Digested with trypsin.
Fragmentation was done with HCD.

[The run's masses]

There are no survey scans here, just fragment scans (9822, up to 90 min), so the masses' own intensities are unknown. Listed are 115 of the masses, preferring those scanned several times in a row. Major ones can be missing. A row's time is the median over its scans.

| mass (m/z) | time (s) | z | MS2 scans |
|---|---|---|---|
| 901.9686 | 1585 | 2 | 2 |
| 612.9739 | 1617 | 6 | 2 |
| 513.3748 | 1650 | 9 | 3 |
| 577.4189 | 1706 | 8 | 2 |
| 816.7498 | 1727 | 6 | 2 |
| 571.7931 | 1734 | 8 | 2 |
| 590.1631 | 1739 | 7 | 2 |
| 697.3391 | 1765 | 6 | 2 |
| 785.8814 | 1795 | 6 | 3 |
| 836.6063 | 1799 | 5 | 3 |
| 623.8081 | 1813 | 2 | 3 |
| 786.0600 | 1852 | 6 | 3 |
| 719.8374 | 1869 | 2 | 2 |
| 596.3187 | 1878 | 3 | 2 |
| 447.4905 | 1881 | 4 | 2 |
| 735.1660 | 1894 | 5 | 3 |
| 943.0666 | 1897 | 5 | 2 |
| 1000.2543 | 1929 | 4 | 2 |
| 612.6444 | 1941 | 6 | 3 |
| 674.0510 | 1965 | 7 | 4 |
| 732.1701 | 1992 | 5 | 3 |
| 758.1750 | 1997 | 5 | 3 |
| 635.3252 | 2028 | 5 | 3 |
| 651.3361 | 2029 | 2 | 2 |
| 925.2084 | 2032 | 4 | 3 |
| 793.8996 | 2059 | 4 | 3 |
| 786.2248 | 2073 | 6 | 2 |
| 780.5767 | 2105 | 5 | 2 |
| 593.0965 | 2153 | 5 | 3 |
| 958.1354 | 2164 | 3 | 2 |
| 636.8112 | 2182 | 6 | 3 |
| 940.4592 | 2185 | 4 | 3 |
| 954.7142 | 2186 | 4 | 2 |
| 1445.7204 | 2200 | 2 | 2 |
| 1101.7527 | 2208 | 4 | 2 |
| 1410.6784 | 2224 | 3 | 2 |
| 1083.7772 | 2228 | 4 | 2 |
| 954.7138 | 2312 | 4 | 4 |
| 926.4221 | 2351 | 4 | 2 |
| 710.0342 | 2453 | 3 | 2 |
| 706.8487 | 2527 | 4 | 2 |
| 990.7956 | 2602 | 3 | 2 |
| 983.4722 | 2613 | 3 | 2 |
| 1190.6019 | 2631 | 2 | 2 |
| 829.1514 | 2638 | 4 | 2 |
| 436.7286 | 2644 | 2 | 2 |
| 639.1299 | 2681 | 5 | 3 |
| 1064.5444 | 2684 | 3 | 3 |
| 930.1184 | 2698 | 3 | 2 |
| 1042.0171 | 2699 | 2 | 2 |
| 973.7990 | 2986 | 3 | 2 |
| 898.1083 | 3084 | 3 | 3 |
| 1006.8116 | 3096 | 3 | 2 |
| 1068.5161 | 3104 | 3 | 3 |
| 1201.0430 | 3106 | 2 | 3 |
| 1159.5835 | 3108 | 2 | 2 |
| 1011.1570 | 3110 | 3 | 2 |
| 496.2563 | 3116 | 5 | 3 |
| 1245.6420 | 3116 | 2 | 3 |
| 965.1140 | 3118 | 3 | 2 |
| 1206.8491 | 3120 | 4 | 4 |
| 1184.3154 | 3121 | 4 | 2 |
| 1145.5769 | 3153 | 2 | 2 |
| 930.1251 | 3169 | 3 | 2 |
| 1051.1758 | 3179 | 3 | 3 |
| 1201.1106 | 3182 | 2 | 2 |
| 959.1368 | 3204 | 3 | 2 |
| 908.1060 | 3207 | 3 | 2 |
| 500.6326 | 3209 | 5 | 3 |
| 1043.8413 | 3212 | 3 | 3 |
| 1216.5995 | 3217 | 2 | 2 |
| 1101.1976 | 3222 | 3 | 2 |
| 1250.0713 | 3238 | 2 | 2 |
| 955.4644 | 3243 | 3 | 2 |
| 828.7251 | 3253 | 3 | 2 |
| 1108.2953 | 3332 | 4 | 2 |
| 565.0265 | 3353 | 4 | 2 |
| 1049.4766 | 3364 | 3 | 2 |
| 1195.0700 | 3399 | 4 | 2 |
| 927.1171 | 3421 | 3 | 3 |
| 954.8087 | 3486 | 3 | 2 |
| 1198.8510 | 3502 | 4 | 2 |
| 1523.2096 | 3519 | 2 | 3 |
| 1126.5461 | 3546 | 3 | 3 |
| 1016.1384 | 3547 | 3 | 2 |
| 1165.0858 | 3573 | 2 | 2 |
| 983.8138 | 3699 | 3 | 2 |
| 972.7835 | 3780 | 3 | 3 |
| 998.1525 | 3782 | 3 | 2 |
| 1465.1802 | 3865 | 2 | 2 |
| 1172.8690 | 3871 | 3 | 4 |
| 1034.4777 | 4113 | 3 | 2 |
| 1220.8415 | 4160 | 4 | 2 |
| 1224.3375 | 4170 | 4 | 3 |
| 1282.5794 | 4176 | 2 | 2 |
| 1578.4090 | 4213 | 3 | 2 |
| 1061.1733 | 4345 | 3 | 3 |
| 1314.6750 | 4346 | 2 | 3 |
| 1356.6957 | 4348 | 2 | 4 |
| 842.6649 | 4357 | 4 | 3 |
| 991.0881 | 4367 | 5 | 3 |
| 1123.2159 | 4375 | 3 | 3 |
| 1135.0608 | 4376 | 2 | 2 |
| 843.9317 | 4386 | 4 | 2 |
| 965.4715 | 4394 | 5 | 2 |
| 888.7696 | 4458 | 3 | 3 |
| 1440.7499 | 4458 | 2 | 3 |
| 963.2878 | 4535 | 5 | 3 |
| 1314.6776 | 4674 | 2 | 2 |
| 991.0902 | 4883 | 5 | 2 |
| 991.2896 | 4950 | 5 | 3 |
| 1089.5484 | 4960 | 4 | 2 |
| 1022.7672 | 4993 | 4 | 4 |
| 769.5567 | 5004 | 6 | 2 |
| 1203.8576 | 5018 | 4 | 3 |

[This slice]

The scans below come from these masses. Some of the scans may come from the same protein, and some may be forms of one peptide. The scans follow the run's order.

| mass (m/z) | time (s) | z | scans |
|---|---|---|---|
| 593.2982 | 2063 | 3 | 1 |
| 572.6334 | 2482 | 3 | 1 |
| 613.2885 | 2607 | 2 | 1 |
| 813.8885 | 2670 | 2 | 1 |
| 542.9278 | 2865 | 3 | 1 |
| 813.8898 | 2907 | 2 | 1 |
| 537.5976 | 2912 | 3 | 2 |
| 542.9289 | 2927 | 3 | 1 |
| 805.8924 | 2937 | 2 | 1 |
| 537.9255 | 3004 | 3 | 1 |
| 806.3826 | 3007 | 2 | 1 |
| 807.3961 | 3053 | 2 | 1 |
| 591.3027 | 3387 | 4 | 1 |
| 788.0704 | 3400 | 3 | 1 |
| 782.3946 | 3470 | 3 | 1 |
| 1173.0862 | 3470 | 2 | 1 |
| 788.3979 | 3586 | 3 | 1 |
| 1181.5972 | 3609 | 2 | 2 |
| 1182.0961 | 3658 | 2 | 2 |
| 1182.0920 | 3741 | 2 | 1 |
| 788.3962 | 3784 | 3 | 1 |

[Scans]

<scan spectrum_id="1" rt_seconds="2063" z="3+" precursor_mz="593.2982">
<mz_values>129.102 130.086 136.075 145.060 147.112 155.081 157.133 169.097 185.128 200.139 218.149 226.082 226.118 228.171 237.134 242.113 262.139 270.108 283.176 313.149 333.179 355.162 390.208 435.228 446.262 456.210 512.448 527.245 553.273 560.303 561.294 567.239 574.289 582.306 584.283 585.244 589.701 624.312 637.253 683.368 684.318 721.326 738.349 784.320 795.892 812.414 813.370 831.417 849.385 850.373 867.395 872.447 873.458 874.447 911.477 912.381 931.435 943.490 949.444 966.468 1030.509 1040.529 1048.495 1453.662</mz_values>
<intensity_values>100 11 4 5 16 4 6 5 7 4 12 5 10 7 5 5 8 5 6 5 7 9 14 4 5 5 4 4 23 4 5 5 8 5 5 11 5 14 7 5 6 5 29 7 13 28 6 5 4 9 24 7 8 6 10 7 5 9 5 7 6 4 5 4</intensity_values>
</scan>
Potential peptides: {"VKPAADTEVENAYNTR": 0.99}
Identified fragments: 136.075 (Y immonium), 228.171 (b2+), 333.179 (b7-H2O++), 355.162 (int(PAAD)), 390.208 (y3+), 456.210 (int(PAADT)), 553.273 (y4+), 624.312 (y5+), 683.368 (b7+), 721.326 (y6-NH3+), 738.349 (y6+), 812.414 (b8+), 849.385 (y7-H2O+), 850.373 (y7-NH3+), 867.395 (y7+), 911.477 (b9+), 949.444 (y8-NH3+), 966.468 (y8+), 1040.529 (b10+), 1453.662 (y13+)

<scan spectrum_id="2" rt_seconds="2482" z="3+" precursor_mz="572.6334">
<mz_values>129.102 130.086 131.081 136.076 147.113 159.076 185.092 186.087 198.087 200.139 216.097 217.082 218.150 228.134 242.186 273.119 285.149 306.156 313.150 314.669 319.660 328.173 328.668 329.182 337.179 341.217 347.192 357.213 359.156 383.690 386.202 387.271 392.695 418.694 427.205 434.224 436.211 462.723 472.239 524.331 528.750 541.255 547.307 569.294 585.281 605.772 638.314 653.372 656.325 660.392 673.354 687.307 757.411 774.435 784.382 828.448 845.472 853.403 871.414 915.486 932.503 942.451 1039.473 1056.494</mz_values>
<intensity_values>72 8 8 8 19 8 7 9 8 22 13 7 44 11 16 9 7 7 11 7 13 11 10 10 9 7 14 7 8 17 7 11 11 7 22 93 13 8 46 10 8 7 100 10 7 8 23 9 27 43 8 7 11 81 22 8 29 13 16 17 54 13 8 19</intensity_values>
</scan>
Potential peptides: {"LKDDPSQSANLLSEAK": 0.99}
Identified fragments: 129.102 (y1-H2O+), 130.086 (y1-NH3+), 131.081 (int(SA-CO)), 147.113 (y1+), 159.076 (int(SA)), 185.092 (int(PS)), 186.087 (int(AN)), 198.087 (int(SQ-H2O)), 200.139 (y2-H2O+), 216.097 (int(SQ)), 217.082 (int(SE)), 218.150 (y2+), 228.134 (int(NL)), 242.186 (b2+), 273.119 (int(SAN)), 285.149 (b5++), 313.150 (int(PSQ)), 319.660 (b6-H2O++), 328.668 (b6++), 329.182 (y3-H2O+), 341.217 (int(NLL)), 347.192 (y3+), 357.213 (b3+), 359.156 (int(KDD)), 383.690 (b7-H2O++), 386.202 (int(SANL)), 392.695 (b7++), 427.205 (b8-H2O++), 434.224 (y4+), 436.211 (b8++), 462.723 (b9-H2O++), 472.239 (b4+), 528.750 (b10++), 547.307 (y5+), 569.294 (b5+), 638.314 (b6-H2O+), 656.325 (b6+), 660.392 (y6+), 757.411 (y7-NH3+), 774.435 (y7+), 784.382 (b7+), 828.448 (y8-NH3+), 845.472 (y8+), 853.403 (b8-H2O+), 871.414 (b8+), 932.503 (y9+), 942.451 (b9+), 1039.473 (b10-NH3+), 1056.494 (b10+)

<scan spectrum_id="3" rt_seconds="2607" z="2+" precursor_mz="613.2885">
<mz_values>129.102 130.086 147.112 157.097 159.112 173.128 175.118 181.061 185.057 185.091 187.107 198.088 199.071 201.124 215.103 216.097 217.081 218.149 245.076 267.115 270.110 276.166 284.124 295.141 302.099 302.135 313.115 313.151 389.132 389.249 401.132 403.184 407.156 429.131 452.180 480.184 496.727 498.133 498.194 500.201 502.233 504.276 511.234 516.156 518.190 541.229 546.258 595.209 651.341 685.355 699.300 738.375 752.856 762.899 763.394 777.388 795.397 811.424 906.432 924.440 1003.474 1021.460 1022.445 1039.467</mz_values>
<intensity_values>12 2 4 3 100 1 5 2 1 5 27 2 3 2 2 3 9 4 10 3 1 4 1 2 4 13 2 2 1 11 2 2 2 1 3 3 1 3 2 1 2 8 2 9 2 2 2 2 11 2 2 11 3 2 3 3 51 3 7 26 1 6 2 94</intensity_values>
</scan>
Potential peptides: {"SVDEGSFDITR": 0.99}
Identified fragments: 159.112 (a2+), 175.118 (y1+), 187.107 (b2+), 215.103 (int(VD)), 217.081 (int(DE-CO)), 245.076 (int(DE)), 276.166 (y2+), 284.124 (b3-H2O+), 302.099 (int(DEG)), 302.135 (b3+), 389.132 (int(DEGS)), 389.249 (y3+), 407.156 (int(GSFD)), 504.276 (y4+), 511.234 (y9-H2O++), 651.341 (y5+), 738.375 (y6+), 777.388 (y7-H2O+), 795.397 (y7+), 906.432 (y8-H2O+), 924.440 (y8+), 1021.460 (y9-H2O+), 1022.445 (y9-NH3+), 1039.467 (y9+)

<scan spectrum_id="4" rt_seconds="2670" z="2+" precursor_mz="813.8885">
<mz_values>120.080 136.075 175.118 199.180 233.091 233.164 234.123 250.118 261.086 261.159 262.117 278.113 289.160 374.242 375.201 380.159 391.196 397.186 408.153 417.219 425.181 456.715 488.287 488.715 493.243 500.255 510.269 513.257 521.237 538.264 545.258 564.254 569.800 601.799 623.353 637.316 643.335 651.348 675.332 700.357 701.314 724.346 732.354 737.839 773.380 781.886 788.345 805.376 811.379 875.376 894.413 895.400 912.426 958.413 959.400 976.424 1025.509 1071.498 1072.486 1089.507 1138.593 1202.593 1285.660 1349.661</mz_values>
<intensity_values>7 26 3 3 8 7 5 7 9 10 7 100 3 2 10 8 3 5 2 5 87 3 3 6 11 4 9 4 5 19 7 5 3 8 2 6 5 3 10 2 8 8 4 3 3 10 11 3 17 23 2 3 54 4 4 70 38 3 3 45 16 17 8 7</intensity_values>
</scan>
Potential peptides: {"YNFLITSSHM(ox)QNR": 0.99}
Identified fragments: 120.080 (F immonium), 136.075 (Y immonium), 175.118 (y1+), 233.164 (int(FL-CO)), 234.123 (int(NF-CO)), 250.118 (a2+), 261.086 (b2-NH3+), 261.159 (int(FL)), 262.117 (int(NF)), 278.113 (b2+), 289.160 (y2+), 374.242 (int(FLI)), 375.201 (int(NFL)), 397.186 (a3+), 408.153 (b3-NH3+), 417.219 (y3+), 425.181 (b3+), 456.715 (y8-CH4SO++), 488.287 (int(NFLI)), 488.715 (y8++), 500.255 (y4-CH4SO+), 510.269 (a4+), 513.257 (y9-CH4SO++), 521.237 (b4-NH3+), 538.264 (b4+), 545.258 (y9++), 564.254 (y4+), 569.800 (y10-CH4SO++), 601.799 (y10++), 623.353 (a5+), 637.316 (y5-CH4SO+), 643.335 (y11-CH4SO++), 651.348 (b5+), 675.332 (y11++), 700.357 (y12-CH4SO++), 701.314 (y5+), 724.346 (y6-CH4SO+), 732.354 (y12++), 781.886 (precursor-CH4SO++), 788.345 (y6+), 805.376 (precursor-NH3++), 811.379 (y7-CH4SO+), 875.376 (y7+), 912.426 (y8-CH4SO+), 958.413 (y8-H2O+), 959.400 (y8-NH3+), 976.424 (y8+), 1025.509 (y9-CH4SO+), 1071.498 (y9-H2O+), 1072.486 (y9-NH3+), 1089.507 (y9+), 1138.593 (y10-CH4SO+), 1202.593 (y10+), 1285.660 (y11-CH4SO+), 1349.661 (y11+)

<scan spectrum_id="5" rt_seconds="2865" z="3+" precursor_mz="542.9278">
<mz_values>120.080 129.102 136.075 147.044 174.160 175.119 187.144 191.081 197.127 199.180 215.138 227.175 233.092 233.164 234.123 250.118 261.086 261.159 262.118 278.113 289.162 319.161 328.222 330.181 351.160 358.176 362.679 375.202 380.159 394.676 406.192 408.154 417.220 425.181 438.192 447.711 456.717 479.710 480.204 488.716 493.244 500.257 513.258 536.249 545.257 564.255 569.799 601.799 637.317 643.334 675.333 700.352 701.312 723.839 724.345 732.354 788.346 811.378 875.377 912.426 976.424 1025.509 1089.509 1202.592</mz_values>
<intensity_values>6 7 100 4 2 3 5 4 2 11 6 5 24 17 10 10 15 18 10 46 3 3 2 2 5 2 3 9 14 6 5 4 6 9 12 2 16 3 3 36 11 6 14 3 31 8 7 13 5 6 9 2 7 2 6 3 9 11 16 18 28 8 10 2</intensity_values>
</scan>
The same neutral mass as scan 4, in a different charge state, but 3 min later. Shared peaks include that scan's y8+, y8++, y9+, y9++, y10+, y10++, y11++ and y12++.
Potential peptides: {"YNFLITSSHM(ox)QNR": 0.99}
Identified fragments: 120.080 (F immonium), 136.075 (Y immonium), 175.119 (y1+), 187.144 (int(IT-CO)), 197.127 (int(IT-H2O)), 199.180 (int(LI-CO)), 215.138 (int(IT)), 227.175 (int(LI)), 233.164 (int(FL-CO)), 234.123 (int(NF-CO)), 250.118 (a2+), 261.086 (b2-NH3+), 261.159 (int(FL)), 262.118 (int(NF)), 278.113 (b2+), 289.162 (y2+), 319.161 (y5-CH4SO++), 328.222 (int(LIT)), 351.160 (y5++), 362.679 (y6-CH4SO++), 375.202 (int(NFL)), 394.676 (y6++), 406.192 (y7-CH4SO++), 408.154 (b3-NH3+), 417.220 (y3+), 425.181 (b3+), 438.192 (y7++), 456.717 (y8-CH4SO++), 479.710 (y8-H2O++), 480.204 (y8-NH3++), 488.716 (y8++), 500.257 (y4-CH4SO+), 513.258 (y9-CH4SO++), 536.249 (y9-H2O++), 545.257 (y9++), 564.255 (y4+), 569.799 (y10-CH4SO++), 601.799 (y10++), 637.317 (y5-CH4SO+), 643.334 (y11-CH4SO++), 675.333 (y11++), 700.352 (y12-CH4SO++), 701.312 (y5+), 723.839 (y12-NH3++), 724.345 (y6-CH4SO+), 732.354 (y12++), 788.346 (y6+), 811.378 (y7-CH4SO+), 875.377 (y7+), 912.426 (y8-CH4SO+), 976.424 (y8+), 1025.509 (y9-CH4SO+), 1089.509 (y9+), 1202.592 (y10+)

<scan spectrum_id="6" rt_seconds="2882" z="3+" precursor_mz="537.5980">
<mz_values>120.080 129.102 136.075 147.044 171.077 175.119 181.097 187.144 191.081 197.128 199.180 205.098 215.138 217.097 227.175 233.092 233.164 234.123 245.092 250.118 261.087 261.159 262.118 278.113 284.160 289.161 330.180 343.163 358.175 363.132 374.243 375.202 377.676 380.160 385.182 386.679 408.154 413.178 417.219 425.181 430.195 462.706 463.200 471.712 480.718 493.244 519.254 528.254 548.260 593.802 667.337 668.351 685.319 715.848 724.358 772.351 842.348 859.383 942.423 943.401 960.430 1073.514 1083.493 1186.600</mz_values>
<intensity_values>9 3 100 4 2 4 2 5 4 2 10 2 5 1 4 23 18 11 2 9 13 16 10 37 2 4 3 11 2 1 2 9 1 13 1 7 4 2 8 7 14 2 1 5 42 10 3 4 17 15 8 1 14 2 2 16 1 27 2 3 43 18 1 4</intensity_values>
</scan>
Against scan 5, this peptide measures about 15.99 Da lighter. Shared peaks include that scan's b2+, b3+, y1+, y2+ and y3+. Moved by the same mass, divided by the ion's charge: that scan's y4+ to 548.260, y5+ to 685.319, y5++ to 343.163, y6+ to 772.351, y6++ to 386.679.
Potential peptides: {"YNFLITSSHMQNR": 0.99}
Identified fragments: 120.080 (F immonium), 136.075 (Y immonium), 175.119 (y1+), 187.144 (int(IT-CO)), 197.128 (int(IT-H2O)), 199.180 (int(LI-CO)), 215.138 (int(IT)), 227.175 (int(LI)), 233.164 (int(FL-CO)), 234.123 (int(NF-CO)), 250.118 (a2+), 261.087 (b2-NH3+), 261.159 (int(FL)), 262.118 (int(NF)), 278.113 (b2+), 289.161 (y2+), 343.163 (y5++), 374.243 (int(FLI)), 375.202 (int(NFL)), 377.676 (y6-H2O++), 386.679 (y6++), 408.154 (b3-NH3+), 413.178 (int(TSSH)), 417.219 (y3+), 425.181 (b3+), 430.195 (y7++), 471.712 (y8-H2O++), 480.718 (y8++), 528.254 (y9-H2O++), 548.260 (y4+), 593.802 (y10++), 667.337 (y11++), 685.319 (y5+), 715.848 (y12-NH3++), 724.358 (y12++), 772.351 (y6+), 842.348 (y7-NH3+), 859.383 (y7+), 942.423 (y8-H2O+), 943.401 (y8-NH3+), 960.430 (y8+), 1073.514 (y9+), 1186.600 (y10+)

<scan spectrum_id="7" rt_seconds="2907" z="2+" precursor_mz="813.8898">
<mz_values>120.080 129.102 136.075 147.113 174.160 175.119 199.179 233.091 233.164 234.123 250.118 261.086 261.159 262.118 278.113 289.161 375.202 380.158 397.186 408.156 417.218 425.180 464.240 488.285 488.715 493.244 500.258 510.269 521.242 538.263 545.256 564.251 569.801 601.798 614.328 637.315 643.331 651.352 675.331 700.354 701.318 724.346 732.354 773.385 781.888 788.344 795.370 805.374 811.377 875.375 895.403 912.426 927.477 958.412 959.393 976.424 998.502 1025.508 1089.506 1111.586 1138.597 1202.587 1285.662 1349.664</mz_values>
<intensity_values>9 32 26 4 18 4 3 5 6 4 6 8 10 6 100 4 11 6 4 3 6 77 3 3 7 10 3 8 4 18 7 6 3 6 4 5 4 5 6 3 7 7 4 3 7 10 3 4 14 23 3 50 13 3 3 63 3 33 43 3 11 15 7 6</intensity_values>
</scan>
Same precursor as scan 4, but 4 min later. The peaks in common include that scan's y8++, y9+, y9++, y10+, y10++, y11+, y11++ and y12++.
Potential peptides: {"YNFLITSSHM(ox)QNR": 0.99}
Identified fragments: 120.080 (F immonium), 136.075 (Y immonium), 175.119 (y1+), 233.164 (int(FL-CO)), 234.123 (int(NF-CO)), 250.118 (a2+), 261.086 (b2-NH3+), 261.159 (int(FL)), 262.118 (int(NF)), 278.113 (b2+), 289.161 (y2+), 375.202 (int(NFL)), 397.186 (a3+), 408.156 (b3-NH3+), 417.218 (y3+), 425.180 (b3+), 488.285 (int(NFLI)), 488.715 (y8++), 500.258 (y4-CH4SO+), 510.269 (a4+), 521.242 (b4-NH3+), 538.263 (b4+), 545.256 (y9++), 564.251 (y4+), 569.801 (y10-CH4SO++), 601.798 (y10++), 637.315 (y5-CH4SO+), 643.331 (y11-CH4SO++), 651.352 (b5+), 675.331 (y11++), 700.354 (y12-CH4SO++), 701.318 (y5+), 724.346 (y6-CH4SO+), 732.354 (y12++), 781.888 (precursor-CH4SO++), 788.344 (y6+), 805.374 (precursor-NH3++), 811.377 (y7-CH4SO+), 875.375 (y7+), 912.426 (y8-CH4SO+), 958.412 (y8-H2O+), 959.393 (y8-NH3+), 976.424 (y8+), 1025.508 (y9-CH4SO+), 1089.506 (y9+), 1138.597 (y10-CH4SO+), 1202.587 (y10+), 1285.662 (y11-CH4SO+), 1349.664 (y11+)

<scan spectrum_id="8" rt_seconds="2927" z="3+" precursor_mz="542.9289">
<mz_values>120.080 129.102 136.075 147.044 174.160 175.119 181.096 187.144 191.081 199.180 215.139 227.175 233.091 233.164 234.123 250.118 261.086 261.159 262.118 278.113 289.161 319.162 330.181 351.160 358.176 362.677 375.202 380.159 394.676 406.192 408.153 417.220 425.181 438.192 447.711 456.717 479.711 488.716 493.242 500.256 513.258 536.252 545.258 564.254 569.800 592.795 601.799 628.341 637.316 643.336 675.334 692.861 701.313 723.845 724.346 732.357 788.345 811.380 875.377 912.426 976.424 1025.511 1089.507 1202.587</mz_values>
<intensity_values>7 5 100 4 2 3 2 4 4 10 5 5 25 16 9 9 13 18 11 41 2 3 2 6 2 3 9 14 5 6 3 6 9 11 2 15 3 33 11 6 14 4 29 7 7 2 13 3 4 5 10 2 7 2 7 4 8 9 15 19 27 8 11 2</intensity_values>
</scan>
Same neutral mass as scan 7, in a different charge state and at about the same time. Recurring here: scan 7's y8+, y8++, y9+, y9++, y10+, y10++, y11++ and y12++.
Potential peptides: {"YNFLITSSHM(ox)QNR": 0.99}
Identified fragments: 120.080 (F immonium), 136.075 (Y immonium), 175.119 (y1+), 187.144 (int(IT-CO)), 199.180 (int(LI-CO)), 215.139 (int(IT)), 227.175 (int(LI)), 233.164 (int(FL-CO)), 234.123 (int(NF-CO)), 250.118 (a2+), 261.086 (b2-NH3+), 261.159 (int(FL)), 262.118 (int(NF)), 278.113 (b2+), 289.161 (y2+), 319.162 (y5-CH4SO++), 351.160 (y5++), 362.677 (y6-CH4SO++), 375.202 (int(NFL)), 394.676 (y6++), 406.192 (y7-CH4SO++), 408.153 (b3-NH3+), 417.220 (y3+), 425.181 (b3+), 438.192 (y7++), 456.717 (y8-CH4SO++), 479.711 (y8-H2O++), 488.716 (y8++), 500.256 (y4-CH4SO+), 513.258 (y9-CH4SO++), 536.252 (y9-H2O++), 545.258 (y9++), 564.254 (y4+), 569.800 (y10-CH4SO++), 592.795 (y10-H2O++), 601.799 (y10++), 637.316 (y5-CH4SO+), 643.336 (y11-CH4SO++), 675.334 (y11++), 701.313 (y5+), 723.845 (y12-NH3++), 724.346 (y6-CH4SO+), 732.357 (y12++), 788.345 (y6+), 811.380 (y7-CH4SO+), 875.377 (y7+), 912.426 (y8-CH4SO+), 976.424 (y8+), 1025.511 (y9-CH4SO+), 1089.507 (y9+), 1202.587 (y10+)

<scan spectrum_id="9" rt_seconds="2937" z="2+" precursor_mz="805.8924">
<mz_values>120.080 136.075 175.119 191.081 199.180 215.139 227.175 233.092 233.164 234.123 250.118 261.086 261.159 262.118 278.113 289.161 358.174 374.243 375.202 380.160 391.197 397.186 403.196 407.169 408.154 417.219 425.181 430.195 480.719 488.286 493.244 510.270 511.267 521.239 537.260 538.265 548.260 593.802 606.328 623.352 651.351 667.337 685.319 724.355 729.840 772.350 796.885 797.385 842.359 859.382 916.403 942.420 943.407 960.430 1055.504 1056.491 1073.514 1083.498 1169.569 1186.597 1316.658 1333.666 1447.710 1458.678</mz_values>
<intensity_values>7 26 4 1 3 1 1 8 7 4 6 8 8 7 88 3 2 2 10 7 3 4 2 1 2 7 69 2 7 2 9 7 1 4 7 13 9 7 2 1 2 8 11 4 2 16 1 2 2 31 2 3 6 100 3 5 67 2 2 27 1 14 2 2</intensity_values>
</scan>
The same neutral mass as scan 6, in a different charge state. Recurring here: scan 6's y7++, y8+, y8++, y9+, y10+, y10++, y11++ and y12++.
Potential peptides: {"YNFLITSSHMQNR": 0.99}
Identified fragments: 120.080 (F immonium), 136.075 (Y immonium), 175.119 (y1+), 199.180 (int(LI-CO)), 215.139 (int(IT)), 227.175 (int(LI)), 233.164 (int(FL-CO)), 234.123 (int(NF-CO)), 250.118 (a2+), 261.086 (b2-NH3+), 261.159 (int(FL)), 262.118 (int(NF)), 278.113 (b2+), 289.161 (y2+), 374.243 (int(FLI)), 375.202 (int(NFL)), 397.186 (a3+), 407.169 (b3-H2O+), 408.154 (b3-NH3+), 417.219 (y3+), 425.181 (b3+), 430.195 (y7++), 480.719 (y8++), 488.286 (int(NFLI)), 510.270 (a4+), 521.239 (b4-NH3+), 537.260 (y9++), 538.265 (b4+), 548.260 (y4+), 593.802 (y10++), 623.352 (a5+), 651.351 (b5+), 667.337 (y11++), 685.319 (y5+), 724.355 (y12++), 772.350 (y6+), 796.885 (precursor-H2O++), 797.385 (precursor-H2O++ 13C), 842.359 (y7-NH3+), 859.382 (y7+), 942.420 (y8-H2O+), 943.407 (y8-NH3+), 960.430 (y8+), 1055.504 (y9-H2O+), 1056.491 (y9-NH3+), 1073.514 (y9+), 1169.569 (y10-NH3+), 1186.597 (y10+), 1333.666 (y11+), 1447.710 (y12+)

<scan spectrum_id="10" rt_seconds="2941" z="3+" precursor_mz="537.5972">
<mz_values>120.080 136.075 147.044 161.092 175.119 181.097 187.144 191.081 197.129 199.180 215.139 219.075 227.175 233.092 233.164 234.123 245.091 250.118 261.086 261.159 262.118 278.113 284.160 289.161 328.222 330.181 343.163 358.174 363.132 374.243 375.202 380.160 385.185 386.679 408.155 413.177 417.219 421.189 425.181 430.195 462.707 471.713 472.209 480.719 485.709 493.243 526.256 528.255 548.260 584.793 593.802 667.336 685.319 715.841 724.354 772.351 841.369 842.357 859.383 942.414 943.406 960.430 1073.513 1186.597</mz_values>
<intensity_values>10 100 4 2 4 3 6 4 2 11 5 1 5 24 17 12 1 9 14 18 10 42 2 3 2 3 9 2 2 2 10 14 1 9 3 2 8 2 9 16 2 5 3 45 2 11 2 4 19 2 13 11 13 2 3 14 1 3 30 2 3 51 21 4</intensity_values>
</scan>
Same neutral mass as scan 9, at another charge and at about the same time. The peaks in common include that scan's y7++, y8+, y8++, y9+, y10+, y10++, y11++ and y12++.
Potential peptides: {"YNFLITSSHMQNR": 0.99}
Identified fragments: 120.080 (F immonium), 136.075 (Y immonium), 175.119 (y1+), 187.144 (int(IT-CO)), 197.129 (int(IT-H2O)), 199.180 (int(LI-CO)), 215.139 (int(IT)), 227.175 (int(LI)), 233.164 (int(FL-CO)), 234.123 (int(NF-CO)), 250.118 (a2+), 261.086 (b2-NH3+), 261.159 (int(FL)), 262.118 (int(NF)), 278.113 (b2+), 289.161 (y2+), 328.222 (int(LIT)), 343.163 (y5++), 374.243 (int(FLI)), 375.202 (int(NFL)), 386.679 (y6++), 408.155 (b3-NH3+), 413.177 (int(TSSH)), 417.219 (y3+), 421.189 (y7-H2O++), 425.181 (b3+), 430.195 (y7++), 471.713 (y8-H2O++), 472.209 (y8-NH3++), 480.719 (y8++), 528.255 (y9-H2O++), 548.260 (y4+), 584.793 (y10-H2O++), 593.802 (y10++), 667.336 (y11++), 685.319 (y5+), 715.841 (y12-NH3++), 724.354 (y12++), 772.351 (y6+), 841.369 (y7-H2O+), 842.357 (y7-NH3+), 859.383 (y7+), 942.414 (y8-H2O+), 943.406 (y8-NH3+), 960.430 (y8+), 1073.513 (y9+), 1186.597 (y10+)

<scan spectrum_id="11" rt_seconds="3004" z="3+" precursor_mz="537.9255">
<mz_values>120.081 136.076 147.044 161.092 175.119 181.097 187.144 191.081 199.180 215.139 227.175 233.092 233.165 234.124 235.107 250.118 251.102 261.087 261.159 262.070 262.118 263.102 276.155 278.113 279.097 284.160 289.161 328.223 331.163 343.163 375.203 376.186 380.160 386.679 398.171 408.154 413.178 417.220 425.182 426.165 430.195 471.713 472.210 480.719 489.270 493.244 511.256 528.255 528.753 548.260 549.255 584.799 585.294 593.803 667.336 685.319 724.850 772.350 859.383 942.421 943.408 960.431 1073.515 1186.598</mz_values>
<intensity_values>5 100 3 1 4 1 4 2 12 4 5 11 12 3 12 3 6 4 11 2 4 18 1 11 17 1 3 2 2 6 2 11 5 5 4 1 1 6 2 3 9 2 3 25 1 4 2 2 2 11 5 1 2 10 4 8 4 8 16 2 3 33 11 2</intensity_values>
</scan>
Relative to scan 6, the neutral mass is about 0.98 Da heavier. Shared peaks include scan 6's y7+, y7++, y8+, y8++, y9+, y10+, y10++ and y11++. Moved by the same mass, divided by the ion's charge: that scan's b2+ to 279.097, b3+ to 426.165, y12++ to 724.850.
Potential peptides: {"YN(deam)FLITSSHMQNR": 0.99}
Identified fragments: 120.081 (F immonium), 136.076 (Y immonium), 175.119 (y1+), 187.144 (int(IT-CO)), 199.180 (int(LI-CO)), 215.139 (int(IT)), 227.175 (int(LI)), 233.165 (int(FL-CO)), 235.107 (int(N(deam)F-CO)), 251.102 (a2+), 261.087 (b2-H2O+), 261.159 (int(FL)), 262.070 (b2-NH3+), 263.102 (int(N(deam)F)), 279.097 (b2+), 289.161 (y2+), 328.223 (int(LIT)), 343.163 (y5++), 376.186 (int(N(deam)FL)), 386.679 (y6++), 398.171 (a3+), 408.154 (b3-H2O+), 413.178 (int(TSSH)), 417.220 (y3+), 426.165 (b3+), 430.195 (y7++), 471.713 (y8-H2O++), 472.210 (y8-NH3++), 480.719 (y8++), 489.270 (int(N(deam)FLI)), 528.255 (y9-H2O++), 528.753 (y9-NH3++), 548.260 (y4+), 584.799 (y10-H2O++), 585.294 (y10-NH3++), 593.803 (y10++), 667.336 (y11++), 685.319 (y5+), 724.850 (y12++), 772.350 (y6+), 859.383 (y7+), 942.421 (y8-H2O+), 943.408 (y8-NH3+), 960.431 (y8+), 1073.515 (y9+), 1186.598 (y10+)

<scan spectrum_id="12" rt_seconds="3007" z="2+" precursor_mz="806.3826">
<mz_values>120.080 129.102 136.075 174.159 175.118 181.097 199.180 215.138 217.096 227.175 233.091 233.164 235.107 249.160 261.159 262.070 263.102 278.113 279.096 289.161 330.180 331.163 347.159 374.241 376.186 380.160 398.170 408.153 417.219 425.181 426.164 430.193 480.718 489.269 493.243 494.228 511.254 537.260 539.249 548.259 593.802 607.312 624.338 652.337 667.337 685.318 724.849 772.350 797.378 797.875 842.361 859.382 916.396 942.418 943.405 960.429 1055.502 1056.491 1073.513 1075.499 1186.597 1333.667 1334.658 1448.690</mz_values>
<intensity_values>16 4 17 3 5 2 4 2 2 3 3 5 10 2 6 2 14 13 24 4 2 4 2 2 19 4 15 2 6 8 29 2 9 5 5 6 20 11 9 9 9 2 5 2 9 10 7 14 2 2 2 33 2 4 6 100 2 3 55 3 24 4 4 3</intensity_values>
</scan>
Same neutral mass as scan 11, in a different charge state and at about the same time. The peaks in common include that scan's y7++, y8+, y8++, y9+, y10+, y10++, y11++ and y12++.
Potential peptides: {"YN(deam)FLITSSHMQNR": 0.99}
Identified fragments: 120.080 (F immonium), 136.075 (Y immonium), 175.118 (y1+), 199.180 (int(LI-CO)), 215.138 (int(IT)), 227.175 (int(LI)), 233.164 (int(FL-CO)), 235.107 (int(N(deam)F-CO)), 261.159 (int(FL)), 262.070 (b2-NH3+), 263.102 (int(N(deam)F)), 279.096 (b2+), 289.161 (y2+), 374.241 (int(FLI)), 376.186 (int(N(deam)FL)), 398.170 (a3+), 408.153 (b3-H2O+), 417.219 (y3+), 426.164 (b3+), 430.193 (y7++), 480.718 (y8++), 489.269 (int(N(deam)FLI)), 511.254 (a4+), 537.260 (y9++), 539.249 (b4+), 548.259 (y4+), 593.802 (y10++), 624.338 (a5+), 652.337 (b5+), 667.337 (y11++), 685.318 (y5+), 724.849 (y12++), 772.350 (y6+), 797.378 (precursor-H2O++), 797.875 (precursor-NH3++), 842.361 (y7-NH3+), 859.382 (y7+), 942.418 (y8-H2O+), 943.405 (y8-NH3+), 960.429 (y8+), 1055.502 (y9-H2O+), 1056.491 (y9-NH3+), 1073.513 (y9+), 1186.597 (y10+), 1333.667 (y11+), 1448.690 (y12+)

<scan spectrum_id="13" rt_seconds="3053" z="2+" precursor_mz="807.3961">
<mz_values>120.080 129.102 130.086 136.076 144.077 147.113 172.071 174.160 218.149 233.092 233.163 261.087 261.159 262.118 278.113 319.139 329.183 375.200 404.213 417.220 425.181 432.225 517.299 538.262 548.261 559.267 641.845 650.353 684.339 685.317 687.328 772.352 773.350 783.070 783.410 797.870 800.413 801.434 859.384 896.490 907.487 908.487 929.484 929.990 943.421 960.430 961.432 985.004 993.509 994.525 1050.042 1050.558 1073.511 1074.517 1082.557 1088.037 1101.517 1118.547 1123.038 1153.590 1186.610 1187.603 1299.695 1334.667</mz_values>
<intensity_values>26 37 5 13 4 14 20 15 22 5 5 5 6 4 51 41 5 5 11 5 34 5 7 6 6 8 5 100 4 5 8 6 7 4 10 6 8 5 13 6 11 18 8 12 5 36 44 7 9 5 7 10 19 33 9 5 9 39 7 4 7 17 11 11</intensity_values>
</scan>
Potential peptides: {"YNFLITSSHMQNR with an M+3 precursor": 0.99}
Identified fragments: 120.080 (F immonium), 136.076 (Y immonium), 261.087 (b2-NH3+), 278.113 (b2+), 375.200 (int(NFL)), 417.220 (y3+), 425.181 (b3+), 538.262 (b4+), 548.261 (y4+), 685.317 (y5+), 772.352 (y6+), 773.350 (y6+ 13C), 859.384 (y7+), 960.430 (y8+), 961.432 (y8+ 13C), 1073.511 (y9+), 1074.517 (y9+ 13C), 1186.610 (y10+), 1187.603 (y10+ 13C)

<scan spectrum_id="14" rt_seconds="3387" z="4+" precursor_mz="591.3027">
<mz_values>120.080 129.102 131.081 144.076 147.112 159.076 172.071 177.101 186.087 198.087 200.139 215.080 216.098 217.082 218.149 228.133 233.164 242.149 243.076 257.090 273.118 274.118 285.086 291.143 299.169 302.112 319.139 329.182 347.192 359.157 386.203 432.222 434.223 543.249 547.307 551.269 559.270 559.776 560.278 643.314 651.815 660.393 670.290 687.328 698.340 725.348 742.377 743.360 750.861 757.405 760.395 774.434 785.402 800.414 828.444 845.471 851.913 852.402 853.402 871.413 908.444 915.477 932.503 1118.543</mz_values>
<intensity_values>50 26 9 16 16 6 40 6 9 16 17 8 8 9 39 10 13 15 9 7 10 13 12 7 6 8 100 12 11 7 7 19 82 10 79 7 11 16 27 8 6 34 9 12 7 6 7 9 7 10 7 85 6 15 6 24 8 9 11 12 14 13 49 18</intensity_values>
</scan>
Relative to scan 2, this peptide measures about 646.30 Da heavier. Shared peaks include scan 2's y2+, y3+, y4+, y5+, y6+, y7+, y8+ and y9+. Shifted by that mass, divided by the ion's charge: scan 2's b4+ to 1118.543 (b10+ here), b6++ to 651.815 (b12++ here).
Potential peptides: {"NGFIQSLKDDPSQSANLLSEAK": 0.99}
Identified fragments: 120.080 (F immonium), 129.102 (y1-H2O+), 131.081 (int(SA-CO)), 144.076 (a2+), 147.112 (y1+), 159.076 (int(SA)), 172.071 (b2+), 186.087 (int(AN)), 198.087 (int(QS-H2O)), 200.139 (y2-H2O+), 216.098 (int(QS)), 217.082 (int(SE)), 218.149 (y2+), 228.133 (int(NL)), 242.149 (int(IQ)), 273.118 (int(SAN)), 291.143 (a3+), 299.169 (int(ANL)), 302.112 (b3-NH3+), 319.139 (b3+), 329.182 (y3-H2O+), 347.192 (y3+), 359.157 (int(KDD)), 386.203 (int(SANL)), 432.222 (b4+), 434.223 (y4+), 543.249 (b5-NH3+), 547.307 (y5+), 559.776 (b10++), 560.278 (b5+), 651.815 (b12++), 660.393 (y6+), 757.405 (y7-NH3+), 760.395 (b7+), 774.434 (y7+), 828.444 (y8-NH3+), 845.471 (y8+), 908.444 (b17++), 915.477 (y9-NH3+), 932.503 (y9+), 1118.543 (b10+)

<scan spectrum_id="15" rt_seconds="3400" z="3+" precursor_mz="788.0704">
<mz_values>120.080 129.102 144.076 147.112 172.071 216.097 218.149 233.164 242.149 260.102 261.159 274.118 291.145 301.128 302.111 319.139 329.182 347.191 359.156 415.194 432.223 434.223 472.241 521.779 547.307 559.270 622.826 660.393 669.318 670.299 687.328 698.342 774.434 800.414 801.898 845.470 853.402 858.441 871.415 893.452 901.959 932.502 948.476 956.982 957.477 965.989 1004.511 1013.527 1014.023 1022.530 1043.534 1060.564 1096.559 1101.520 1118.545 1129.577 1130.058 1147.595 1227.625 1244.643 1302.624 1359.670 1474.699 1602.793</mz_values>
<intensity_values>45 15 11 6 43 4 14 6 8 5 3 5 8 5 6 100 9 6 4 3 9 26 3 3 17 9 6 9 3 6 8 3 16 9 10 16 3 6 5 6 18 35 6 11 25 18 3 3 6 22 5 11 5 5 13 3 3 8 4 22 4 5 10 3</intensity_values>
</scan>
The same neutral mass as scan 14, at another charge and at about the same time. The peaks in common include scan 14's y2+, y3+, y4+, y5+, y6+, y7+, y8+ and y9+.
Potential peptides: {"NGFIQSLKDDPSQSANLLSEAK": 0.99}
Identified fragments: 120.080 (F immonium), 129.102 (y1-H2O+), 144.076 (a2+), 147.112 (y1+), 172.071 (b2+), 216.097 (int(QS)), 218.149 (y2+), 233.164 (int(FI-CO)), 242.149 (int(IQ)), 261.159 (int(FI)), 291.145 (a3+), 301.128 (b3-H2O+), 302.111 (b3-NH3+), 319.139 (b3+), 329.182 (y3-H2O+), 347.191 (y3+), 359.156 (int(KDD)), 415.194 (b4-NH3+), 432.223 (b4+), 434.223 (y4+), 472.241 (int(LKDD)), 521.779 (y10-H2O++), 547.307 (y5+), 622.826 (y12++), 660.393 (y6+), 774.434 (y7+), 801.898 (y15++), 845.470 (y8+), 858.441 (y16++), 893.452 (y17-NH3++), 901.959 (y17++), 932.502 (y9+), 956.982 (y18-H2O++), 957.477 (y18-NH3++), 965.989 (y18++), 1013.527 (y19-H2O++), 1014.023 (y19-NH3++), 1022.530 (y19++), 1043.534 (y10-NH3+), 1060.564 (y10+), 1101.520 (b10-NH3+), 1118.545 (b10+), 1129.577 (y11-H2O+), 1147.595 (y11+), 1227.625 (y12-NH3+), 1244.643 (y12+), 1302.624 (b12+), 1359.670 (y13+), 1474.699 (y14+), 1602.793 (y15+)

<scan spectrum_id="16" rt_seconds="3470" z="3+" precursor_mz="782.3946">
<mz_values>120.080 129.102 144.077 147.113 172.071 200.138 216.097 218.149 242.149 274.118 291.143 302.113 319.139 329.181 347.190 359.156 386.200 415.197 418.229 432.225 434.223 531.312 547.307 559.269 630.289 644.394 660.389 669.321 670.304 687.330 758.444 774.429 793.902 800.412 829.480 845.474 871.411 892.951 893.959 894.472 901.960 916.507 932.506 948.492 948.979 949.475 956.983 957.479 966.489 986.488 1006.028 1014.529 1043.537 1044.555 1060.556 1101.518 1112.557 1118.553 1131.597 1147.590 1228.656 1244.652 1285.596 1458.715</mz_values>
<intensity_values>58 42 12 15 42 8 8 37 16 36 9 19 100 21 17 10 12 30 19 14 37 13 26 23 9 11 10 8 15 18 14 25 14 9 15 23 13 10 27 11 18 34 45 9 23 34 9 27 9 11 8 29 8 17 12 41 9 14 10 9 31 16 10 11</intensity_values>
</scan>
Relative to scan 14, this peptide measures about 17.02 Da lighter. Shared peaks include that scan's y2+, y3+, y4+, y5+, y6+, y7+, y8+ and y9+. Shifted by that mass: scan 14's b10+ to 1101.518.
Potential peptides: {"NGFIQ(-nh3)SLKDDPSQSANLLSEAK": 0.90}
Identified fragments: 120.080 (F immonium), 129.102 (y1-H2O+), 144.077 (a2+), 147.113 (y1+), 172.071 (b2+), 200.138 (y2-H2O+), 216.097 (int(SQ)), 218.149 (y2+), 291.143 (a3+), 302.113 (b3-NH3+), 319.139 (b3+), 329.181 (y3-H2O+), 347.190 (y3+), 359.156 (int(KDD)), 386.200 (int(SANL)), 415.197 (b4-NH3+), 432.225 (b4+), 434.223 (y4+), 547.307 (y5+), 630.289 (b6+), 660.389 (y6+), 774.429 (y7+), 845.474 (y8+), 892.951 (y17-H2O++), 901.960 (y17++), 932.506 (y9+), 948.979 (y18-NH3++), 949.475 (y18-NH3++ 13C), 957.479 (y18++), 986.488 (b9+), 1043.537 (y10-NH3+), 1060.556 (y10+), 1101.518 (b10+), 1147.590 (y11+), 1244.652 (y12+), 1285.596 (b12+)

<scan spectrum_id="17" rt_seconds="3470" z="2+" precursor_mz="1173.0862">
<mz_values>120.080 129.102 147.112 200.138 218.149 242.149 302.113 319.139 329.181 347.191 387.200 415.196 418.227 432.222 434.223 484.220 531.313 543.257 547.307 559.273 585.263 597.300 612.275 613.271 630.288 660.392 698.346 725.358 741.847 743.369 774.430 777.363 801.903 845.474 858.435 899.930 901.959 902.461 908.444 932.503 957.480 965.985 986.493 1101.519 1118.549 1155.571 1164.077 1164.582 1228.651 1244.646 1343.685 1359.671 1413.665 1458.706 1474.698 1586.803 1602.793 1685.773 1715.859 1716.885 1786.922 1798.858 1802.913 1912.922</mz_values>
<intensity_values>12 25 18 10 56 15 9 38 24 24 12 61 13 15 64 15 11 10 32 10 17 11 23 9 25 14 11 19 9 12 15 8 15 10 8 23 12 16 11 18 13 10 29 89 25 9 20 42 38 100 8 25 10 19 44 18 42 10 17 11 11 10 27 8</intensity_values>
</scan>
Same neutral mass as scan 16, at another charge and at about the same time. Shared peaks include scan 16's y5+, y6+, y7+, y8+, y9+, y12+, y17++ and y18++.
Potential peptides: {"NGFIQ(-nh3)SLKDDPSQSANLLSEAK": 0.75}
Identified fragments: 120.080 (F immonium), 129.102 (y1-H2O+), 147.112 (y1+), 200.138 (y2-H2O+), 218.149 (y2+), 302.113 (b3-NH3+), 319.139 (b3+), 329.181 (y3-H2O+), 347.191 (y3+), 415.196 (b4-NH3+), 432.222 (b4+), 434.223 (y4+), 543.257 (b5+), 547.307 (y5+), 585.263 (int(PSQSAN)), 612.275 (b6-H2O+), 630.288 (b6+), 660.392 (y6+), 725.358 (b7-H2O+), 741.847 (b14-H2O++), 743.369 (b7+), 774.430 (y7+), 777.363 (b15-H2O++), 801.903 (y15++), 845.474 (y8+), 858.435 (y16++), 899.930 (b17++), 901.959 (y17++), 902.461 (y17++ 13C), 932.503 (y9+), 957.480 (y18++), 986.493 (b9+), 1101.519 (b10+), 1164.077 (precursor-H2O++), 1164.582 (precursor-H2O++ 13C), 1244.646 (y12+), 1359.671 (y13+), 1413.665 (b13+), 1474.698 (y14+), 1602.793 (y15+), 1685.773 (b16+), 1798.858 (b17+), 1802.913 (y17+)

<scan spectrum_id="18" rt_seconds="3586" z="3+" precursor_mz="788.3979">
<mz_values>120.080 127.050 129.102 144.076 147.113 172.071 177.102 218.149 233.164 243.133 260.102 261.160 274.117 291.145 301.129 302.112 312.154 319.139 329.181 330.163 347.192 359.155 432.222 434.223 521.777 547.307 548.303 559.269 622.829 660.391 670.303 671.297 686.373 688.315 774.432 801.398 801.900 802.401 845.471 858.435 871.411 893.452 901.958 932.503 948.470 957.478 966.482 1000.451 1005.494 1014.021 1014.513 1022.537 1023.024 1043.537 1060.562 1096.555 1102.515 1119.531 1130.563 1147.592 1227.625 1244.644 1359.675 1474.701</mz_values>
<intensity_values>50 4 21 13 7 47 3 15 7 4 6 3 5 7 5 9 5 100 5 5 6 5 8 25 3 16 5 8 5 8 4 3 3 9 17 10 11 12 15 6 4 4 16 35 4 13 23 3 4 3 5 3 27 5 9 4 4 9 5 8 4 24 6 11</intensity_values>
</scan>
Relative to scan 15, this peptide measures about 0.98 Da heavier. The peaks in common include that scan's y11+, y12+, y12++, y13+, y14+, y15++, y16++ and y17++. Moved by the same mass, divided by the ion's charge: that scan's b10+ to 1119.531, y18++ to 966.482, y19++ to 1023.024.
Potential peptides: {"NGFIQ(deam)SLKDDPSQSANLLSEAK": 0.99}
Identified fragments: 120.080 (F immonium), 129.102 (y1-H2O+), 144.076 (a2+), 147.113 (y1+), 172.071 (b2+), 218.149 (y2+), 233.164 (int(FI-CO)), 243.133 (int(IQ(deam))), 261.160 (int(FI)), 291.145 (a3+), 301.129 (b3-H2O+), 302.112 (b3-NH3+), 319.139 (b3+), 329.181 (y3-H2O+), 330.163 (y3-NH3+), 347.192 (y3+), 359.155 (int(KDD)), 432.222 (b4+), 434.223 (y4+), 521.777 (y10-H2O++), 547.307 (y5+), 622.829 (y12++), 660.391 (y6+), 774.432 (y7+), 801.900 (y15++), 802.401 (y15++ 13C), 845.471 (y8+), 858.435 (y16++), 893.452 (y17-NH3++), 901.958 (y17++), 932.503 (y9+), 957.478 (y18-H2O++), 966.482 (y18++), 1014.021 (y19-H2O++), 1014.513 (y19-NH3++), 1023.024 (y19++), 1043.537 (y10-NH3+), 1060.562 (y10+), 1096.555 (y20++), 1119.531 (b10+), 1130.563 (y11-NH3+), 1147.592 (y11+), 1227.625 (y12-NH3+), 1244.644 (y12+), 1359.675 (y13+), 1474.701 (y14+)

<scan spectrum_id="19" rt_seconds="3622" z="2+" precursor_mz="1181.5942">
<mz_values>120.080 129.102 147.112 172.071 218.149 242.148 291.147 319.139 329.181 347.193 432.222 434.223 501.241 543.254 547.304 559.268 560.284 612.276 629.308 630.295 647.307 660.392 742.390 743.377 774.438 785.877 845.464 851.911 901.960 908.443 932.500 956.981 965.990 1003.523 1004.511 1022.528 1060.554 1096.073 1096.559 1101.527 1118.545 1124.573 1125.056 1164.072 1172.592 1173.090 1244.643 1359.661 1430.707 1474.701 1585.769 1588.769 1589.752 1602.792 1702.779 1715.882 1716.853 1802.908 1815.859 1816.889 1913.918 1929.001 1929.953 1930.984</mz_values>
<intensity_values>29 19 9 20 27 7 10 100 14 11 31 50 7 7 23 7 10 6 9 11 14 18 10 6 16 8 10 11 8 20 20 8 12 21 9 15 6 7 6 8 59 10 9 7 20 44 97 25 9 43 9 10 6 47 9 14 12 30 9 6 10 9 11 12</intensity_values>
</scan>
Same neutral mass as scan 14, at another charge, but 4 min later. The peaks in common include scan 14's y2+, y3+, y4+, y5+, y6+, y7+, y8+ and y9+.
Potential peptides: {"NGFIQSLKDDPSQSANLLSEAK": 0.99}
Identified fragments: 120.080 (F immonium), 129.102 (y1-H2O+), 147.112 (y1+), 172.071 (b2+), 218.149 (y2+), 242.148 (int(IQ)), 291.147 (a3+), 319.139 (b3+), 329.181 (y3-H2O+), 347.193 (y3+), 432.222 (b4+), 434.223 (y4+), 543.254 (b5-NH3+), 547.304 (y5+), 560.284 (b5+), 629.308 (b6-H2O+), 630.295 (b6-NH3+), 647.307 (b6+), 660.392 (y6+), 742.390 (b7-H2O+), 743.377 (b7-NH3+), 774.438 (y7+), 785.877 (b15-H2O++), 845.464 (y8+), 851.911 (b16++), 901.960 (y17++), 908.443 (b17++), 932.500 (y9+), 956.981 (y18-H2O++), 965.990 (y18++), 1003.523 (b9+), 1022.528 (y19++), 1060.554 (y10+), 1096.073 (y20++), 1101.527 (b10-NH3+), 1118.545 (b10+), 1124.573 (y21++), 1172.592 (precursor-H2O++), 1173.090 (precursor-NH3++), 1244.643 (y12+), 1359.661 (y13+), 1430.707 (b13+), 1474.701 (y14+), 1585.769 (y15-NH3+), 1588.769 (b15+), 1602.792 (y15+), 1702.779 (b16+), 1715.882 (y16+), 1802.908 (y17+), 1815.859 (b17+), 1913.918 (y18-NH3+), 1929.001 (b18+), 1930.984 (y18+)

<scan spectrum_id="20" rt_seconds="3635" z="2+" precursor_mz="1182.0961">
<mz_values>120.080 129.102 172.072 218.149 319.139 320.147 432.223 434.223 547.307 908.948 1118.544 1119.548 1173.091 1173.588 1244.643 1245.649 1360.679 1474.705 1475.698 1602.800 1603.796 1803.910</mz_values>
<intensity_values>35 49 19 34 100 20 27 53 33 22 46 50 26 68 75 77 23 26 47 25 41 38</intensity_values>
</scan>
Potential peptides: {"NGFIQSLKDDPSQSANLLSEAK with an M+1 precursor": 0.45, "NGFIQSLKDDPSQ(deam)SANLLSEAK": 0.20, "NGFIQSLKDDPSQSAN(deam)LLSEAK": 0.15}
Identified fragments (first sequence): 120.080 (F immonium), 129.102 (y1-H2O+), 172.072 (b2+), 218.149 (y2+), 319.139 (b3+), 432.223 (b4+), 434.223 (y4+), 547.307 (y5+), 1118.544 (b10+), 1119.548 (b10+ 13C), 1173.091 (precursor-NH3++), 1173.588 (precursor-NH3++ 13C), 1244.643 (y12+), 1245.649 (y12+ 13C), 1474.705 (y14+), 1475.698 (y14+ 13C), 1602.800 (y15+), 1603.796 (y15+ 13C)

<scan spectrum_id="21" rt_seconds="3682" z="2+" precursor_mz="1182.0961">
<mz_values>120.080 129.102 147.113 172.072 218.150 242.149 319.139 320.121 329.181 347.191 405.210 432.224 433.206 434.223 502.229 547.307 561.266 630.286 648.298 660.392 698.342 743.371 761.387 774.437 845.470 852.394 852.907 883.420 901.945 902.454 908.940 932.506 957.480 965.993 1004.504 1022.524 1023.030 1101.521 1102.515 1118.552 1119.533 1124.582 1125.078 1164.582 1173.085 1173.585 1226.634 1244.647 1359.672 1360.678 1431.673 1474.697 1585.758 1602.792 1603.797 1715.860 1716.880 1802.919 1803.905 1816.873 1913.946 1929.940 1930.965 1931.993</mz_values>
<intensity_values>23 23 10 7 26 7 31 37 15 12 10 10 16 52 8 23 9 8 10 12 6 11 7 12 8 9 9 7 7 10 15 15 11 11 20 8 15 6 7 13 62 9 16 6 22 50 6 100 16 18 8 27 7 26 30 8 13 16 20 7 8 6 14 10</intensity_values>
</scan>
The same neutral mass as scan 18, at another charge, but 2 min later. A modification may sit on another residue here, which would move the fragments between the two sites. Shared peaks include scan 18's y5+, y6+, y7+, y8+, y9+, y12+, y13+ and y14+.
Potential peptides: {"N(deam)GFIQSLKDDPSQSANLLSEAK": 0.98}
Identified fragments: 120.080 (F immonium), 129.102 (y1-H2O+), 147.113 (y1+), 218.150 (y2+), 242.149 (int(IQ)), 320.121 (b3+), 329.181 (y3-H2O+), 347.191 (y3+), 405.210 (a4+), 433.206 (b4+), 434.223 (y4+), 547.307 (y5+), 561.266 (b5+), 630.286 (b6-H2O+), 648.298 (b6+), 660.392 (y6+), 743.371 (b7-H2O+), 761.387 (b7+), 774.437 (y7+), 845.470 (y8+), 852.394 (b16++), 908.940 (b17++), 932.506 (y9+), 957.480 (y18-NH3++), 965.993 (y18++), 1004.504 (b9+), 1022.524 (y19++), 1023.030 (y19++ 13C), 1101.521 (b10-H2O+), 1102.515 (b10-NH3+), 1119.533 (b10+), 1124.582 (y21++), 1125.078 (y21++ 13C), 1173.085 (precursor-H2O++), 1173.585 (precursor-NH3++), 1226.634 (y12-H2O+), 1244.647 (y12+), 1359.672 (y13+), 1360.678 (y13+ 13C), 1431.673 (b13+), 1474.697 (y14+), 1585.758 (y15-NH3+), 1602.792 (y15+), 1603.797 (y15+ 13C), 1715.860 (y16+), 1802.919 (y17+), 1816.873 (b17+), 1913.946 (y18-NH3+), 1929.940 (b18+), 1930.965 (y18+)

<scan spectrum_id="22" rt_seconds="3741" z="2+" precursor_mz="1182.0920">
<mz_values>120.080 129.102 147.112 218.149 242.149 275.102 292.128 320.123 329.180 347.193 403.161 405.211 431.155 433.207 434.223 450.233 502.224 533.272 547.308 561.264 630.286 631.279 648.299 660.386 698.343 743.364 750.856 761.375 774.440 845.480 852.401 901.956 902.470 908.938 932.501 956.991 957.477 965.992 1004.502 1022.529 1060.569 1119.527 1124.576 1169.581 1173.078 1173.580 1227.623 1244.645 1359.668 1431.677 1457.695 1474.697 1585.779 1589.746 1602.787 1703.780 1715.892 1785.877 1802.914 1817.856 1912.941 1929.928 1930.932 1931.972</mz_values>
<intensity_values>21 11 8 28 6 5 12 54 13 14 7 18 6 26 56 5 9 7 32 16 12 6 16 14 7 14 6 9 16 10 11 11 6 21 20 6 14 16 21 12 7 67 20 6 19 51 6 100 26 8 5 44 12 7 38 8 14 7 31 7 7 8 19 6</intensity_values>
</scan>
The same neutral mass as scan 18, at another charge, but 3 min later. A modification may sit on another residue here, which would move the fragments between the two sites. Recurring here: scan 18's y7+, y8+, y9+, y10+, y12+, y13+, y14+ and y17++.
Potential peptides: {"N(deam)GFIQSLKDDPSQSANLLSEAK": 0.99}
Identified fragments: 120.080 (F immonium), 129.102 (y1-H2O+), 147.112 (y1+), 218.149 (y2+), 242.149 (int(IQ)), 292.128 (a3+), 320.123 (b3+), 329.180 (y3-H2O+), 347.193 (y3+), 405.211 (a4+), 433.207 (b4+), 434.223 (y4+), 533.272 (a5+), 547.308 (y5+), 561.264 (b5+), 630.286 (b6-H2O+), 631.279 (b6-NH3+), 648.299 (b6+), 660.386 (y6+), 743.364 (b7-H2O+), 750.856 (b14-H2O++), 761.375 (b7+), 774.440 (y7+), 845.480 (y8+), 852.401 (b16++), 901.956 (y17++), 908.938 (b17++), 932.501 (y9+), 956.991 (y18-H2O++), 957.477 (y18-NH3++), 965.992 (y18++), 1004.502 (b9+), 1022.529 (y19++), 1060.569 (y10+), 1119.527 (b10+), 1124.576 (y21++), 1173.078 (precursor-H2O++), 1173.580 (precursor-NH3++), 1227.623 (y12-NH3+), 1244.645 (y12+), 1359.668 (y13+), 1431.677 (b13+), 1457.695 (y14-NH3+), 1474.697 (y14+), 1585.779 (y15-NH3+), 1589.746 (b15+), 1602.787 (y15+), 1703.780 (b16+), 1715.892 (y16+), 1785.877 (y17-NH3+), 1802.914 (y17+), 1912.941 (b18-NH3+), 1929.928 (b18+)

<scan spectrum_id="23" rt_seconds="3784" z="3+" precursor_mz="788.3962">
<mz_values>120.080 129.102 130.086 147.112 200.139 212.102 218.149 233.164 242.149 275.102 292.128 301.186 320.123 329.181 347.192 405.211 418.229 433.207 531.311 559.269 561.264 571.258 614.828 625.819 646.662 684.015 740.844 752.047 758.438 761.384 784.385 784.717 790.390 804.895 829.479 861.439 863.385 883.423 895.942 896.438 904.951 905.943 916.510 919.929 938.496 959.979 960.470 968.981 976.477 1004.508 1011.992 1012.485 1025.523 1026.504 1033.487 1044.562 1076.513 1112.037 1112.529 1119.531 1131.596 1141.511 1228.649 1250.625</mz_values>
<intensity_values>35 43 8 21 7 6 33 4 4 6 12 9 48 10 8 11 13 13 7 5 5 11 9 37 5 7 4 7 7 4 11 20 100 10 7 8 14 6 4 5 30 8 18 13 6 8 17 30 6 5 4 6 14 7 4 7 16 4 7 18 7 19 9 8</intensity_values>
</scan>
The same neutral mass as scan 22, in a different charge state. Shared peaks include that scan's b4+, b5+, b7+, b9+, b10+, y1+, y2+ and y3+.
Potential peptides: {"N(deam)GFIQSLKDDPSQSANLLSEAK": 0.90}
Identified fragments: 120.080 (F immonium), 129.102 (y1-H2O+), 130.086 (y1-NH3+), 147.112 (y1+), 200.139 (y2-H2O+), 218.149 (y2+), 292.128 (a3+), 320.123 (b3+), 329.181 (y3-H2O+), 347.192 (y3+), 405.211 (a4+), 433.207 (b4+), 561.264 (b5+), 761.384 (b7+), 1004.508 (b9+), 1119.531 (b10+)

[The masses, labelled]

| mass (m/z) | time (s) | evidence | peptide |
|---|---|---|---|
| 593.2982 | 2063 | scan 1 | VKPAADTEVENAYNTR |
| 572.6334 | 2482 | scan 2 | LKDDPSQSANLLSEAK |
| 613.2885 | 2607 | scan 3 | SVDEGSFDITR |
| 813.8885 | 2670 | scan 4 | YNFLITSSHM(ox)QNR |
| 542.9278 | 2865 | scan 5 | YNFLITSSHM(ox)QNR |
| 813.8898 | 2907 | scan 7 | YNFLITSSHM(ox)QNR |
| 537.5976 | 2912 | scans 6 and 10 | YNFLITSSHMQNR |
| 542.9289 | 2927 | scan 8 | YNFLITSSHM(ox)QNR |
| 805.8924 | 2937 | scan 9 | YNFLITSSHMQNR |
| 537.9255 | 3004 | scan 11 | YN(deam)FLITSSHMQNR |
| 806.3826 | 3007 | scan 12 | YN(deam)FLITSSHMQNR |
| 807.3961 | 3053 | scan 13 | YNFLITSSHMQNR with an M+3 precursor |
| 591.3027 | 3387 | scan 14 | NGFIQSLKDDPSQSANLLSEAK |
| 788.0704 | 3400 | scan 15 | NGFIQSLKDDPSQSANLLSEAK |
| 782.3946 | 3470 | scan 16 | NGFIQ(-nh3)SLKDDPSQSANLLSEAK |
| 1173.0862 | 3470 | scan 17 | NGFIQ(-nh3)SLKDDPSQSANLLSEAK (uncertain) |
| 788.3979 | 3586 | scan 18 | NGFIQ(deam)SLKDDPSQSANLLSEAK |
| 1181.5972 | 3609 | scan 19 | NGFIQSLKDDPSQSANLLSEAK |
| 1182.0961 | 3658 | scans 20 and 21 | N(deam)GFIQSLKDDPSQSANLLSEAK |
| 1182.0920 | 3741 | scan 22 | N(deam)GFIQSLKDDPSQSANLLSEAK |
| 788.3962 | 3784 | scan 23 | N(deam)GFIQSLKDDPSQSANLLSEAK |